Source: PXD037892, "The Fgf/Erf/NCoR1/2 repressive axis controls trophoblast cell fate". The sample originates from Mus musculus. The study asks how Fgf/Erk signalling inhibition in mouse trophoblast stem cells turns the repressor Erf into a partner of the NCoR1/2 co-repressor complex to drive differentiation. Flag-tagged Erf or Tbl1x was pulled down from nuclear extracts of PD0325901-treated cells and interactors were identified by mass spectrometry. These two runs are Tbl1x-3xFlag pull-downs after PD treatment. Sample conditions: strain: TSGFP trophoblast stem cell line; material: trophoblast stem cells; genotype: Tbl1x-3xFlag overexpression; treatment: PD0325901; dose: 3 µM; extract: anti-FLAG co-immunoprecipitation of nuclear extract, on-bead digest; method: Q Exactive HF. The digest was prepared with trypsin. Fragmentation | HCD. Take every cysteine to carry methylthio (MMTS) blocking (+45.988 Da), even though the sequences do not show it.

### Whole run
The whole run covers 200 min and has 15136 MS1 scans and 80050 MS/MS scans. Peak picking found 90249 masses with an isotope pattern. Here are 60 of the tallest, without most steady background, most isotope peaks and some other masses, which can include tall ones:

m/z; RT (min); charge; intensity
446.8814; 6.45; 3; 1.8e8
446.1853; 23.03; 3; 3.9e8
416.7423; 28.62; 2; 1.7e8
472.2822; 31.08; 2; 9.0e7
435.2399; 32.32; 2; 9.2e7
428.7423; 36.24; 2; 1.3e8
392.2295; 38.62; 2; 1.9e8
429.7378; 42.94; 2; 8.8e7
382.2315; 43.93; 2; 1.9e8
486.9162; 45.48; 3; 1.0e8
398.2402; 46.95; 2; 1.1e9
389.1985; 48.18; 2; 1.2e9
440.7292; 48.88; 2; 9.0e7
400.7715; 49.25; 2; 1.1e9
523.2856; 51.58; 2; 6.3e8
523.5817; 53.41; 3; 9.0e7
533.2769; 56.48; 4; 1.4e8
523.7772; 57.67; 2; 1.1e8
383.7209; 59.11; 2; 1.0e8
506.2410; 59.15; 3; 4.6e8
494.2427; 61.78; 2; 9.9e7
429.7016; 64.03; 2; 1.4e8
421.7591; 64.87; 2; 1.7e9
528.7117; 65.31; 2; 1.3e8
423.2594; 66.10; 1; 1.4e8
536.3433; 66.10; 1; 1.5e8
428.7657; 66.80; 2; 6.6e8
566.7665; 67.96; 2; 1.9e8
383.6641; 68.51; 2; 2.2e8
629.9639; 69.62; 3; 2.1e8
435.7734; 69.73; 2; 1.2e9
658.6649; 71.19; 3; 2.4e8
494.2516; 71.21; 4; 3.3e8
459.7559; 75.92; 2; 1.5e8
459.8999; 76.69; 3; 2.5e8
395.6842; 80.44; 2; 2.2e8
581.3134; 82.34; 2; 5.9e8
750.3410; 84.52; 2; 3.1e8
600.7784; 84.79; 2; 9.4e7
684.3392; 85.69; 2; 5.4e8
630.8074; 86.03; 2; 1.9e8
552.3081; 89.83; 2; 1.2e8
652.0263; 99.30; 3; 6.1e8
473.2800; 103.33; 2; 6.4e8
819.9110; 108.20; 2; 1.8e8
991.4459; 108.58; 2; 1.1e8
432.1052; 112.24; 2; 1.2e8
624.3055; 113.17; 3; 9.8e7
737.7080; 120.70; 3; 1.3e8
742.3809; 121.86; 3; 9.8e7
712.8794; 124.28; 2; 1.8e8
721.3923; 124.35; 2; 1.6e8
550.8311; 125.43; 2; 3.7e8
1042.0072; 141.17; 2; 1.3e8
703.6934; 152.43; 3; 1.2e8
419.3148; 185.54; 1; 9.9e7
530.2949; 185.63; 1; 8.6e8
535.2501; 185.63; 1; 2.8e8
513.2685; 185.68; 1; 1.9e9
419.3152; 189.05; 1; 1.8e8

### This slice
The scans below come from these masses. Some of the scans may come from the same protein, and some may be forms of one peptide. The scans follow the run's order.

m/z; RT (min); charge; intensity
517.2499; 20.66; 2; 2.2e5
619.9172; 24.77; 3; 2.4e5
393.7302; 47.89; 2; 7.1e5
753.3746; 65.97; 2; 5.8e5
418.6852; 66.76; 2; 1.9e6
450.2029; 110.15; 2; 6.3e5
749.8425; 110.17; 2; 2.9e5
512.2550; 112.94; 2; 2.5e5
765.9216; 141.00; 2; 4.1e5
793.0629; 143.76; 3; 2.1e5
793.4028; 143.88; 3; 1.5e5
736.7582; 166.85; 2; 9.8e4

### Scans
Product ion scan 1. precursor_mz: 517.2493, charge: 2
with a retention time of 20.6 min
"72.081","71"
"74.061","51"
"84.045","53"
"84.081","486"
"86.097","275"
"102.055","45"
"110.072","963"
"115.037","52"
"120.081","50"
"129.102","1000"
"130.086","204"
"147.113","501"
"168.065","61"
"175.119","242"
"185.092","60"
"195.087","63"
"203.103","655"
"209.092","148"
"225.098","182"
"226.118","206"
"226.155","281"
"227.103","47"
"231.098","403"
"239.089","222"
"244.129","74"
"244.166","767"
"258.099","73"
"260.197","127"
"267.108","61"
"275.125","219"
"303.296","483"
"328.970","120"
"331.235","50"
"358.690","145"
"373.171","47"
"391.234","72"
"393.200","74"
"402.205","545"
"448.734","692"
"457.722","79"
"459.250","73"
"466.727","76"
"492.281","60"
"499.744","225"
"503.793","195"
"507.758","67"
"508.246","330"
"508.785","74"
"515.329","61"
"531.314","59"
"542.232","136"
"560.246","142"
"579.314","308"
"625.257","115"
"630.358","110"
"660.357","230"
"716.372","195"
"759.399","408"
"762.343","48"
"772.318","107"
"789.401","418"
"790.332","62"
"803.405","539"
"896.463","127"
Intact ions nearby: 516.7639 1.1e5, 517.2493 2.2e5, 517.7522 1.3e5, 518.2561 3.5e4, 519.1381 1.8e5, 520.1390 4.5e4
Peaks accounted for:
- y1 +K, 147.113
- y2 +P, 244.166
- y3 +F, 391.234
- y4 +T, 492.281
- y5 +S, 579.314
- y6 +H, 716.372
- y6^2+, 358.690
- y7 +S, 803.405
- y7^2+, 402.205
- y8^2+ +E, 466.727
- b2 +TE, 231.098
- b7, 790.332
- y1-H2O, 129.102
- y1-NH3, 130.086
- y2-H2O, 226.155
- y7-H2O^2+, 393.200
- y8-H2O^2+, 457.722
- b6-H2O, 625.257
- a1, 74.061
- a2, 203.103
- a7, 762.343
- precursor-H2O^2+, 508.246
- internal SH, 225.098
- imm(E-H2O), 84.045
- imm(K-NH3), 84.081
- imm(E), 102.055
- imm(H), 110.072
- imm(F), 120.081
Best hit: TESHSTFPK
Posterior probability: 99%
From: Zinc finger protein 638 (Znf638, Q61464)

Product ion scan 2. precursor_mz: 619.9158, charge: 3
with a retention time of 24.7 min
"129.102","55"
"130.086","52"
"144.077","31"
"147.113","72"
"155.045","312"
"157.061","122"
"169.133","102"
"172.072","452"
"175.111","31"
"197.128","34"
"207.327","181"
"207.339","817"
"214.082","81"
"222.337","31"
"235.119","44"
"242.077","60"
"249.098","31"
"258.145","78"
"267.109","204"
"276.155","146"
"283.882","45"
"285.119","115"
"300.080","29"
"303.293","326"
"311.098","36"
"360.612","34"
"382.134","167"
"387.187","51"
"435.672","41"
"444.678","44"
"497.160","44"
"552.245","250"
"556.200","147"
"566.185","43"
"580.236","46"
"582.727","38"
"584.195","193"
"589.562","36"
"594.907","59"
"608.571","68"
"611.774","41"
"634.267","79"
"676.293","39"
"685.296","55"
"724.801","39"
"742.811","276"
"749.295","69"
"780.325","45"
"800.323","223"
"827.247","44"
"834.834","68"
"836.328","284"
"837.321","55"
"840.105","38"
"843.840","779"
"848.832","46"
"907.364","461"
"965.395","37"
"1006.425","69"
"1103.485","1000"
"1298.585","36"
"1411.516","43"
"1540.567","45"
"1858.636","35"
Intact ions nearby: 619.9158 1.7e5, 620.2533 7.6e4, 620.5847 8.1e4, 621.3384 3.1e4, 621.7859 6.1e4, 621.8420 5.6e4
Peaks accounted for:
- y1 +K, 147.113
- y2 +E, 276.155
- y5 +NDE, 634.267
- y6 +D, 749.295
- y7 +S, 836.328
- y8 +A, 907.364
- y9 +V, 1006.425
- y10 +P, 1103.485
- y10^2+, 552.245
- y12^2+ +EH, 685.296
- y13^2+ +D, 742.811
- y14^2+ +D, 800.323
- y15^2+ +S, 843.840
- b2 +GN, 172.072
- y1-H2O, 129.102
- y1-NH3, 130.086
- y2-H2O, 258.145
- y3-H2O, 387.187
- y11-H2O^2+, 611.774
- y12-H2O^2+, 676.293
- y15-H2O^2+, 834.834
- b2-NH3, 155.045
- b3-NH3, 242.077
- a2, 144.077
- internal PV-CO, 169.133
- internal PV, 197.128
- internal HP, 235.119
- internal EH-H2O, 249.098
- internal EH, 267.109
- internal DEH, 382.134
- internal DDEH, 497.160
Best hit: GNSDDEHPVASDNDEEK
Posterior probability: 99%
From: RNA polymerase-associated protein LEO1 (Leo1, Q5XJE5)

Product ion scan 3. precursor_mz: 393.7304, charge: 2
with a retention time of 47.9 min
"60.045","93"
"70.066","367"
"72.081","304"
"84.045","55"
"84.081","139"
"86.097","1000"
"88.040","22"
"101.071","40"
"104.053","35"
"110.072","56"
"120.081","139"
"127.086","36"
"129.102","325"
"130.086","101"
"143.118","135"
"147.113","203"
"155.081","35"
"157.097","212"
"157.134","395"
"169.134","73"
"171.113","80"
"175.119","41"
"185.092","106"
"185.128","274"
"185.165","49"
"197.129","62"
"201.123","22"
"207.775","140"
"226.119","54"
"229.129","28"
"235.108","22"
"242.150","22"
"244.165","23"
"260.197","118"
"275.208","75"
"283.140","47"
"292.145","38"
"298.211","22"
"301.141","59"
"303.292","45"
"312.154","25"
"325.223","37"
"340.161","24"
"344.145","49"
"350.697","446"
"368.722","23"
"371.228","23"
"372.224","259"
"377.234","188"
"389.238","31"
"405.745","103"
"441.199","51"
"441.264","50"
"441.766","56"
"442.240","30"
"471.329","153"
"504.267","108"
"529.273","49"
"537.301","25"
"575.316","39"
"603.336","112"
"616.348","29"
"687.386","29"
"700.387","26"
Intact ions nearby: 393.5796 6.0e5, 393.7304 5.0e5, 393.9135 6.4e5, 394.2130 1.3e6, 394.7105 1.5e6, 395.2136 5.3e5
Peaks accounted for:
- y1 +K, 147.113
- y3 +PQ, 372.224
- y5 +MI, 616.348
- y6 +A, 687.386
- b2 +VA, 171.113
- y1-H2O, 129.102
- y1-NH3, 130.086
- a2, 143.118
- imm(P), 70.066
- imm(V), 72.081
- imm(Q-NH3), 84.045
- imm(K-NH3), 84.081
- imm(L/I), 86.097
- imm(Q), 101.071
- imm(M), 104.053
Best hit: VAMIPQK
Posterior probability: 90%
From: Protein lin-9 homolog (Lin9, Q8C735)

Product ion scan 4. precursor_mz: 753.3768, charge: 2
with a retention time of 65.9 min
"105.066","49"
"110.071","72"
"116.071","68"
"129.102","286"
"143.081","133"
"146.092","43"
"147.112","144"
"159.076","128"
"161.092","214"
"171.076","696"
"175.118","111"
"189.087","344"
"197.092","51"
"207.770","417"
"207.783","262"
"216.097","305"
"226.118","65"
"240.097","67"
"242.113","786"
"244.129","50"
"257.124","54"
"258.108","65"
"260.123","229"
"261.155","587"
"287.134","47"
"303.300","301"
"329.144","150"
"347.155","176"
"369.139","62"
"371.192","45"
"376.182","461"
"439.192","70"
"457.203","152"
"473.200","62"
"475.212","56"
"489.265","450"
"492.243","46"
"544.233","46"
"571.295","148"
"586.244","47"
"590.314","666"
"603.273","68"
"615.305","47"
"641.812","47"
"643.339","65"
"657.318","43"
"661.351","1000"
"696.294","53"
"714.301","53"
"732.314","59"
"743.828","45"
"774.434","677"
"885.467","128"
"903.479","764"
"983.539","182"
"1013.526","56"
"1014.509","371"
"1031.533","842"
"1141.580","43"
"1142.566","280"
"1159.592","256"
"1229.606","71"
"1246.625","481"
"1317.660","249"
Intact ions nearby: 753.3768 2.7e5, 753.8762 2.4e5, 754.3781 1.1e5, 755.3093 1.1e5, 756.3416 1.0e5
Peaks accounted for:
- y1 +K, 147.112
- y2 +N, 261.155
- y3 +D, 376.182
- y4 +L, 489.265
- y5 +T, 590.314
- y6 +A, 661.351
- y7 +I, 774.434
- y8 +E, 903.479
- y9 +Q, 1031.533
- y10 +Q, 1159.592
- y11 +S, 1246.625
- y12 +A, 1317.660
- b2 +ST, 189.087
- b3 +A, 260.123
- b4 +S, 347.155
- b5 +Q, 475.212
- b6 +Q, 603.273
- b7 +E, 732.314
- y1-H2O, 129.102
- y2-NH3, 244.129
- y6-H2O, 643.339
- y8-H2O, 885.467
- y9-H2O, 1013.526
- y9-NH3, 1014.509
- y10-H2O, 1141.580
- y10-NH3, 1142.566
- y10-H2O^2+, 571.295
- y11-NH3, 1229.606
- y11-NH3^2+, 615.305
- b2-H2O, 171.076
- b3-H2O, 242.113
- b4-H2O, 329.144
- b5-H2O, 457.203
- b6-NH3, 586.244
- b7-H2O, 714.301
- a2, 161.092
- internal AS, 159.076
- internal SQ, 216.097
- internal QE-H2O, 240.097
- internal QQ, 257.124
- internal QE, 258.108
- internal ASQ, 287.134
- internal QEI, 371.192
- internal SQQE, 473.200
Best hit: STASQQEIATLDNK
Posterior probability: 99%
From: SWI/SNF-related matrix-associated actin-dependent regulator of chromatin subfamily D member 1 (Smarcd1, Q61466)

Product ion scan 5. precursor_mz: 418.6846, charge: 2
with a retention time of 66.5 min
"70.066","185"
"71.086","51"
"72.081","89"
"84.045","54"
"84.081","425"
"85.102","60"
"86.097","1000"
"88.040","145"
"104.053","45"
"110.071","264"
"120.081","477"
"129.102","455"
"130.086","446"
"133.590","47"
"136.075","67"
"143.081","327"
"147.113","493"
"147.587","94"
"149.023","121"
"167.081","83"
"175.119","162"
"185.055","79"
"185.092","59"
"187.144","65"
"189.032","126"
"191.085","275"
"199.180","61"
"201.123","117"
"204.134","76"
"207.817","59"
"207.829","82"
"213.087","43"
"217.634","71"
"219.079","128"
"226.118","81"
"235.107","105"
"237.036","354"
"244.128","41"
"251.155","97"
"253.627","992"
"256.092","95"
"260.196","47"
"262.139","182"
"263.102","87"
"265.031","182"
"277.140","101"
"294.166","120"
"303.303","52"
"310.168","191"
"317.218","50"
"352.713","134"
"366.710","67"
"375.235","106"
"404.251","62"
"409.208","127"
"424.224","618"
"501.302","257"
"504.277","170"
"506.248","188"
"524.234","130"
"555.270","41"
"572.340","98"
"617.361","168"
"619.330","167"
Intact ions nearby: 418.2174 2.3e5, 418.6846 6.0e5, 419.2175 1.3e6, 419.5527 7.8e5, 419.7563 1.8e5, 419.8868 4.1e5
Peaks accounted for:
- y1 +K, 147.113
- y2 +G, 204.134
- y3 +L, 317.218
- y4 +S, 404.251
- y5 +P, 501.302
- y5^2+, 251.155
- y6 +A, 572.340
- b2 +DC, 265.031
- y1-H2O, 129.102
- y1-NH3, 130.086
- a1, 88.040
- a2, 237.036
- imm(P), 70.066
- imm(K-NH3), 84.081
- imm(L/I), 86.097
Best hit: DCAPSLGK
Posterior probability: 99%
From: 28S rRNA (cytosine-C(5))-methyltransferase (Nop2, Q922K7)
Probable second peptide in the scan: HRPDLIDFDK (3+, m/z 419.22): y2 262.139, b2 294.166, y3 409.208, b4 506.248, y4 524.234, b5 619.330

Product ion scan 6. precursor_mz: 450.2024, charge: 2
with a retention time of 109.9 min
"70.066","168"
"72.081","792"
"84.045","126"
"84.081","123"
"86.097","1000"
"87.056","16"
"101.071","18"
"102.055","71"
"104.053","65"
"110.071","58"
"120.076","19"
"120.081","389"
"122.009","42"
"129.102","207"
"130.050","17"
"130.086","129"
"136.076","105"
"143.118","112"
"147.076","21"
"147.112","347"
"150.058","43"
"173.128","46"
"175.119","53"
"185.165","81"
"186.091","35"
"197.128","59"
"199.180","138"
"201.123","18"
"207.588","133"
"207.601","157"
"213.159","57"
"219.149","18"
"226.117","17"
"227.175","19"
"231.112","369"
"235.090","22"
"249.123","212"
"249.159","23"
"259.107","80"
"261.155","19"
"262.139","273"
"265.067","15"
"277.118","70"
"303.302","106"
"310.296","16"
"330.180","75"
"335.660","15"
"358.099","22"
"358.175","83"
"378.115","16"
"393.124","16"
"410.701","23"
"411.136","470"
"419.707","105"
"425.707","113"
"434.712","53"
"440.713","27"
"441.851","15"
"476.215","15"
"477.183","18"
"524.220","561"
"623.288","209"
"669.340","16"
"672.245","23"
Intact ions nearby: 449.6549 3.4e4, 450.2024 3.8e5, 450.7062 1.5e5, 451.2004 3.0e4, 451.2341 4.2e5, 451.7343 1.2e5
Peaks accounted for:
- y1 +K, 147.112
- y2 +D, 262.139
- y3 +C, 411.136
- y4 +L, 524.220
- y5 +V, 623.288
- b2 +EF, 277.118
- y1-H2O, 129.102
- y1-NH3, 130.086
- y3-H2O, 393.124
- b2-H2O, 259.107
- b3-H2O, 358.175
- a1, 102.055
- a2, 249.123
- internal VL-CO, 185.165
- internal VL, 213.159
- internal LCD, 378.115
- internal VLCD, 477.183
- imm(V), 72.081
- imm(E-H2O), 84.045
- imm(K-NH3), 84.081
- imm(L/I), 86.097
- imm(F), 120.081
Best hit: EFVLCDK
Posterior probability: 98%
From: SWI/SNF-related matrix-associated actin-dependent regulator of chromatin subfamily D member 1 (Smarcd1, Q61466)

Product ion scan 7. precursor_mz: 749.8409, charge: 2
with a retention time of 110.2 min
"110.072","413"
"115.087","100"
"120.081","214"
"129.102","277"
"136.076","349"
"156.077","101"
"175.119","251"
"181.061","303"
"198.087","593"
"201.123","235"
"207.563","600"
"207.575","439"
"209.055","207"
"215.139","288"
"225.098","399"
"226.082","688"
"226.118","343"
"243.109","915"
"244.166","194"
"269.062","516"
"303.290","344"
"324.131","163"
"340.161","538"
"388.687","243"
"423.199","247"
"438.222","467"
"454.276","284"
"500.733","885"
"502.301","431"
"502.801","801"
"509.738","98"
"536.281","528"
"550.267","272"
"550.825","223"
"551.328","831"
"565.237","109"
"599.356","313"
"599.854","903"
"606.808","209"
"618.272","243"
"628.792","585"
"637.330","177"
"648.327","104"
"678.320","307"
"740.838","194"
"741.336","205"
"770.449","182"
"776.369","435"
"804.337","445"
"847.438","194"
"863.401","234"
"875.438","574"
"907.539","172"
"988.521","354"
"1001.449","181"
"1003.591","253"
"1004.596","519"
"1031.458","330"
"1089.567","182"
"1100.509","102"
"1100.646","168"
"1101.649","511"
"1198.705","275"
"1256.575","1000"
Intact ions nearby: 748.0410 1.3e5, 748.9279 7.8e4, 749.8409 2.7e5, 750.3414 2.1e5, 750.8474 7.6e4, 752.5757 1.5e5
Peaks accounted for:
- y2 +TC, 269.062
- y5 +HVL, 618.272
- y7 +GE, 804.337
- y9 +NI, 1031.458
- y11 +PQ, 1256.575
- y11^2+, 628.792
- b2 +QN, 243.109
- b3 +P, 340.161
- b9^2+, 509.738
- b2-H2O, 225.098
- b2-NH3, 226.082
- b5-NH3, 565.237
- b6-NH3, 678.320
- b8-H2O, 863.401
- b9-NH3, 1001.449
- b9-H2O^2+, 500.733
- b10-NH3, 1100.509
- b10-H2O^2+, 550.267
- b11-H2O^2+, 606.808
- precursor-H2O^2+, 740.838
- internal GEH, 324.131
- internal GEHV, 423.199
- imm(H), 110.072
- precursor-H2O^2+ M+1, 741.336
Best hit: QNPQNIGEHVLTC
Posterior probability: 99%
From: Zinc finger protein 638 (Znf638, Q61464)

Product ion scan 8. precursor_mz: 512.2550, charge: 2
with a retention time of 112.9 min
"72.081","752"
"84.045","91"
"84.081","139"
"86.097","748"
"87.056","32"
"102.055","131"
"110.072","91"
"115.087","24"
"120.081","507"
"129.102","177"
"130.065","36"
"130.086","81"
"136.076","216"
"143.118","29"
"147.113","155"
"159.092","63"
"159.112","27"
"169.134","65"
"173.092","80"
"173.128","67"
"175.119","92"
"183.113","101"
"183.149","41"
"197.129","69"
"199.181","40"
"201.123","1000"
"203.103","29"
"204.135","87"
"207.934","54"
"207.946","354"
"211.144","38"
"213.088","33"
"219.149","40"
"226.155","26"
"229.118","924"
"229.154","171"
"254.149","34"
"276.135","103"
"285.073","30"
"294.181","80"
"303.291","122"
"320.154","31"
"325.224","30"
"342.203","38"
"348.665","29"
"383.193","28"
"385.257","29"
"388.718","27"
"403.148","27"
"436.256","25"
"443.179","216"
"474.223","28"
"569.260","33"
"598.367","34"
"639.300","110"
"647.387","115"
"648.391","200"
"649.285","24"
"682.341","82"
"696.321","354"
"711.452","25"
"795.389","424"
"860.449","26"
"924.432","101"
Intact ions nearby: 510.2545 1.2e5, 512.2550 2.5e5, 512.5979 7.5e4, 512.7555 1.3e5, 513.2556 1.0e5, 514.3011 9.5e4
Peaks accounted for:
- y1 +K, 147.113
- y2 +F, 294.181
- y3 +C, 443.179
- y5 +PV, 639.300
- y5^2+, 320.154
- y6 +G, 696.321
- y6^2+, 348.665
- y7 +V, 795.389
- y8 +E, 924.432
- b2 +VE, 229.118
- y1-H2O, 129.102
- y1-NH3, 130.086
- a2, 201.123
- internal PV-CO, 169.134
- internal PV, 197.129
- internal VGP, 254.149
- internal EVGP, 383.193
- internal GPVC, 403.148
- imm(V), 72.081
- imm(E-H2O), 84.045
- imm(K-NH3), 84.081
- imm(E), 102.055
- imm(F), 120.081
Best hit: VEVGPVCFK
Posterior probability: 99%
From: Collagen alpha-2(I) chain (Col1a2, Q01149)

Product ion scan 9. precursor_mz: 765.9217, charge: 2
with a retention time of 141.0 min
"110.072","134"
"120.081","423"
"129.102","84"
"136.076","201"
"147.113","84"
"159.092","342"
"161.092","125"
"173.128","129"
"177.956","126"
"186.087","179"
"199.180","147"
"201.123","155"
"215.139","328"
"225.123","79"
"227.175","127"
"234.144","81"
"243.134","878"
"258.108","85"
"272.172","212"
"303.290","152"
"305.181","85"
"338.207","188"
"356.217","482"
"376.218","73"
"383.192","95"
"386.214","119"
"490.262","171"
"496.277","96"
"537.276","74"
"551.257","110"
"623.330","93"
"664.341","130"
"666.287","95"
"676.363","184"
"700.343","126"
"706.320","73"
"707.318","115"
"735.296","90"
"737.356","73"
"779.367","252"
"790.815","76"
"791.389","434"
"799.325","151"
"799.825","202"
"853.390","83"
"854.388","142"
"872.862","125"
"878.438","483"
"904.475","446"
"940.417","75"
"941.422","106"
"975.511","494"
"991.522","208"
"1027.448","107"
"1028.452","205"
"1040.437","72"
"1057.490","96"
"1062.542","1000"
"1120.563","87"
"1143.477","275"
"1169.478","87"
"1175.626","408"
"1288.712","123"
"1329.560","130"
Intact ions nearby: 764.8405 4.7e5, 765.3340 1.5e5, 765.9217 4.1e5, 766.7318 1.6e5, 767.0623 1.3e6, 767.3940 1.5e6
Peaks accounted for:
- y1 +K, 147.113
- y2 +S, 234.144
- y3 +A, 305.181
- y4 +A, 376.218
- y5 +N, 490.262
- y7 +SV, 676.363
- y8 +D, 791.389
- y9 +I, 904.475
- y10 +A, 975.511
- y11 +S, 1062.542
- y12 +L, 1175.626
- y13 +L, 1288.712
- b2 +EL, 243.134
- b3 +L, 356.217
- y1-H2O, 129.102
- b2-H2O, 225.123
- b3-H2O, 338.207
- a2, 215.139
- internal LS-CO, 173.128
- internal NA, 186.087
- internal LL-CO, 199.180
- internal LS, 201.123
- internal LL, 227.175
Best hit: ELLLSAIDSVNAASK
Posterior probability: 99%
From: 28S rRNA (cytosine-C(5))-methyltransferase (Nop2, Q922K7)

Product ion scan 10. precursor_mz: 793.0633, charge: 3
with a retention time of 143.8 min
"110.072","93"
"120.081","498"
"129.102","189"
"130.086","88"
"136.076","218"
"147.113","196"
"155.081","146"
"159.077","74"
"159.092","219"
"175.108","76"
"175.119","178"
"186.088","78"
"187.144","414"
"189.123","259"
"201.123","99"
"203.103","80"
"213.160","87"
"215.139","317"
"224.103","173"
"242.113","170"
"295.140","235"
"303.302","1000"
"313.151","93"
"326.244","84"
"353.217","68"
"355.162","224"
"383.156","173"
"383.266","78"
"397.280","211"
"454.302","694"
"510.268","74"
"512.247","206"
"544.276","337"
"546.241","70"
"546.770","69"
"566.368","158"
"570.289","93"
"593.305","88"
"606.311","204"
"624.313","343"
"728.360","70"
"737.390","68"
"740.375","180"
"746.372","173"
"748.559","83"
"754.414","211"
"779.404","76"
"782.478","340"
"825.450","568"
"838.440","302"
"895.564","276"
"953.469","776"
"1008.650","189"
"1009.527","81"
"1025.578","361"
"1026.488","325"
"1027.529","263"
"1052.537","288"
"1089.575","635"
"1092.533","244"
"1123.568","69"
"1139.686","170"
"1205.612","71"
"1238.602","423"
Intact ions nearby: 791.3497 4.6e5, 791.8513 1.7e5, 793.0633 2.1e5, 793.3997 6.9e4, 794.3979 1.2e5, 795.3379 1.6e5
Peaks accounted for:
- y1 +R, 175.119
- y4 +ATY, 510.268
- y5 +N, 624.313
- y6 +L, 737.390
- y7 +T, 838.440
- y8 +D, 953.469
- y9 +V, 1052.537
- y10 +A, 1123.568
- y11 +D, 1238.602
- b6, 593.305
- b7 +F, 740.375
- b10 +TGQ, 1026.488
- b11^2+ +I, 570.289
- imm(H), 110.072
- imm(F), 120.081
- imm(Y), 136.076
Best hit: GIHDGLFTGQIDAVDTLNATYR
Posterior probability: 99%
From: Protein lin-9 homolog (Lin9, Q8C735)

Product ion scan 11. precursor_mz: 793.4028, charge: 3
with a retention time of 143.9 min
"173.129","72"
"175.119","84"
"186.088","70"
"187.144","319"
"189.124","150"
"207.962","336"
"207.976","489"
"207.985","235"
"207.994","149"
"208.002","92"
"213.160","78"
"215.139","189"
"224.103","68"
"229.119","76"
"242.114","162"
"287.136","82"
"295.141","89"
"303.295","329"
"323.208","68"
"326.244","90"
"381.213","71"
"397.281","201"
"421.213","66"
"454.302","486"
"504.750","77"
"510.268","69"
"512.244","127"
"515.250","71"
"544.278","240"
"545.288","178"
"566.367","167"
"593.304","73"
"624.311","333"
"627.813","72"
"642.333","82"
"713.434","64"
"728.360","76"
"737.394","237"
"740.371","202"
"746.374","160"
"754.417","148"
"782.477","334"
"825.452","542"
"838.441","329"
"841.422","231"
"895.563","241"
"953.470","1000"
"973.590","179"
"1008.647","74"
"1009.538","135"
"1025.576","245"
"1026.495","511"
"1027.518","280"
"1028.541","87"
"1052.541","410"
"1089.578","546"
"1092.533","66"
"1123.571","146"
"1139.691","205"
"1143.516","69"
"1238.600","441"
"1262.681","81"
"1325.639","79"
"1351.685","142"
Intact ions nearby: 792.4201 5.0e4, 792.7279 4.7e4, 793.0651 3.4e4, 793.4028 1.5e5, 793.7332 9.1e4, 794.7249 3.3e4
Peaks accounted for:
- y1 +R, 175.119
- y4 +ATY, 510.268
- y5 +N, 624.311
- y6 +L, 737.394
- y7 +T, 838.441
- y8 +D, 953.470
- y9 +V, 1052.541
- y10 +A, 1123.571
- y11 +D, 1238.600
- y12 +I, 1351.685
- b6, 593.304
- b7 +F, 740.371
- b8 +T, 841.422
- b8^2+, 421.213
- b10 +GQ, 1026.495
- b12^2+ +ID, 627.813
- b13 +A, 1325.639
- b10-H2O^2+, 504.750
- internal TGQ, 287.136
Best hit: GIHDGLFTGQIDAVDTLNATYR at M+1
Posterior probability: 99%
From: Protein lin-9 homolog (Lin9, Q8C735)

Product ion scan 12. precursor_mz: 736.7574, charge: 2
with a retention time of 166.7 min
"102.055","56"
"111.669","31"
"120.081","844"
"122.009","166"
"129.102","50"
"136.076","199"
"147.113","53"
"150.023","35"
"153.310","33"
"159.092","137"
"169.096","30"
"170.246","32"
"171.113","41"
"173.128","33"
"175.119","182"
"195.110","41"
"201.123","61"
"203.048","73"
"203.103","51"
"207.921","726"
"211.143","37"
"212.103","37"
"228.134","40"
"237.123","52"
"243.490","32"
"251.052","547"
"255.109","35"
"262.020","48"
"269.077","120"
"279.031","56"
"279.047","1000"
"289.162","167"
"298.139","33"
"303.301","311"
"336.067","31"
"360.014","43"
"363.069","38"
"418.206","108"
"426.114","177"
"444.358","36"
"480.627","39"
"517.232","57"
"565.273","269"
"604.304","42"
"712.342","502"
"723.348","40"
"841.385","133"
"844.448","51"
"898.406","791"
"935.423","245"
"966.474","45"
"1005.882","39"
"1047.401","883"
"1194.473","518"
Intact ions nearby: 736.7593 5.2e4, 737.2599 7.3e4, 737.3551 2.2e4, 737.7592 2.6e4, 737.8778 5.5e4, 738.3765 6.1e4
Peaks accounted for:
- y1 +R, 175.119
- y2 +N, 289.162
- y3 +E, 418.206
- y4 +F, 565.273
- y5 +F, 712.342
- y6 +E, 841.385
- y7 +G, 898.406
- y8 +C, 1047.401
- y9 +F, 1194.473
- b2 +CE, 279.047
- b3 +F, 426.114
- a1, 122.009
- a2, 251.052
- internal CGE, 336.067
- imm(E), 102.055
- imm(F), 120.081
Best hit: CEFCGEFFENR
Posterior probability: 99%
From: Protein Wiz (Wiz, O88286)

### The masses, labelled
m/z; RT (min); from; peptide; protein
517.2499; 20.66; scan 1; TESHSTFPK; Znf638
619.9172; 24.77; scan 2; GNSDDEHPVASDNDEEK; Leo1
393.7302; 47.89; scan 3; VAMIPQK; Lin9
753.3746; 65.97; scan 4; STASQQEIATLDNK; Smarcd1
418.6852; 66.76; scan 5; DCAPSLGK; Nop2
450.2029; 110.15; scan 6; EFVLCDK; Smarcd1
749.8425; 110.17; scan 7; QNPQNIGEHVLTC; Znf638
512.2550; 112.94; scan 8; VEVGPVCFK; Col1a2
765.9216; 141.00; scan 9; ELLLSAIDSVNAASK; Nop2
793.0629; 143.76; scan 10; GIHDGLFTGQIDAVDTLNATYR; Lin9
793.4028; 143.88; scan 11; GIHDGLFTGQIDAVDTLNATYR at M+1; Lin9
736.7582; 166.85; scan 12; CEFCGEFFENR; Wiz

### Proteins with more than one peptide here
- Scans 1 and 7: 2 peptides of Zinc finger protein 638 (Znf638, Q61464). These scans cover residues 1062-1074 and 1410-1418 of its 1960 residues.
- Scans 3, 10 and 11: 2 peptides of Protein lin-9 homolog (Lin9, Q8C735). These scans cover residues 83-89 and 232-253 of its 542 residues.
- Scans 4 and 6: 2 peptides of SWI/SNF-related matrix-associated actin-dependent regulator of chromatin subfamily D member 1 (Smarcd1, Q61466). These scans cover residues 335-341 and 410-423 of its 515 residues.
- Scans 5 and 9: 2 peptides of 28S rRNA (cytosine-C(5))-methyltransferase (Nop2, Q922K7). These scans cover residues 478-492 and 723-730 of its 793 residues.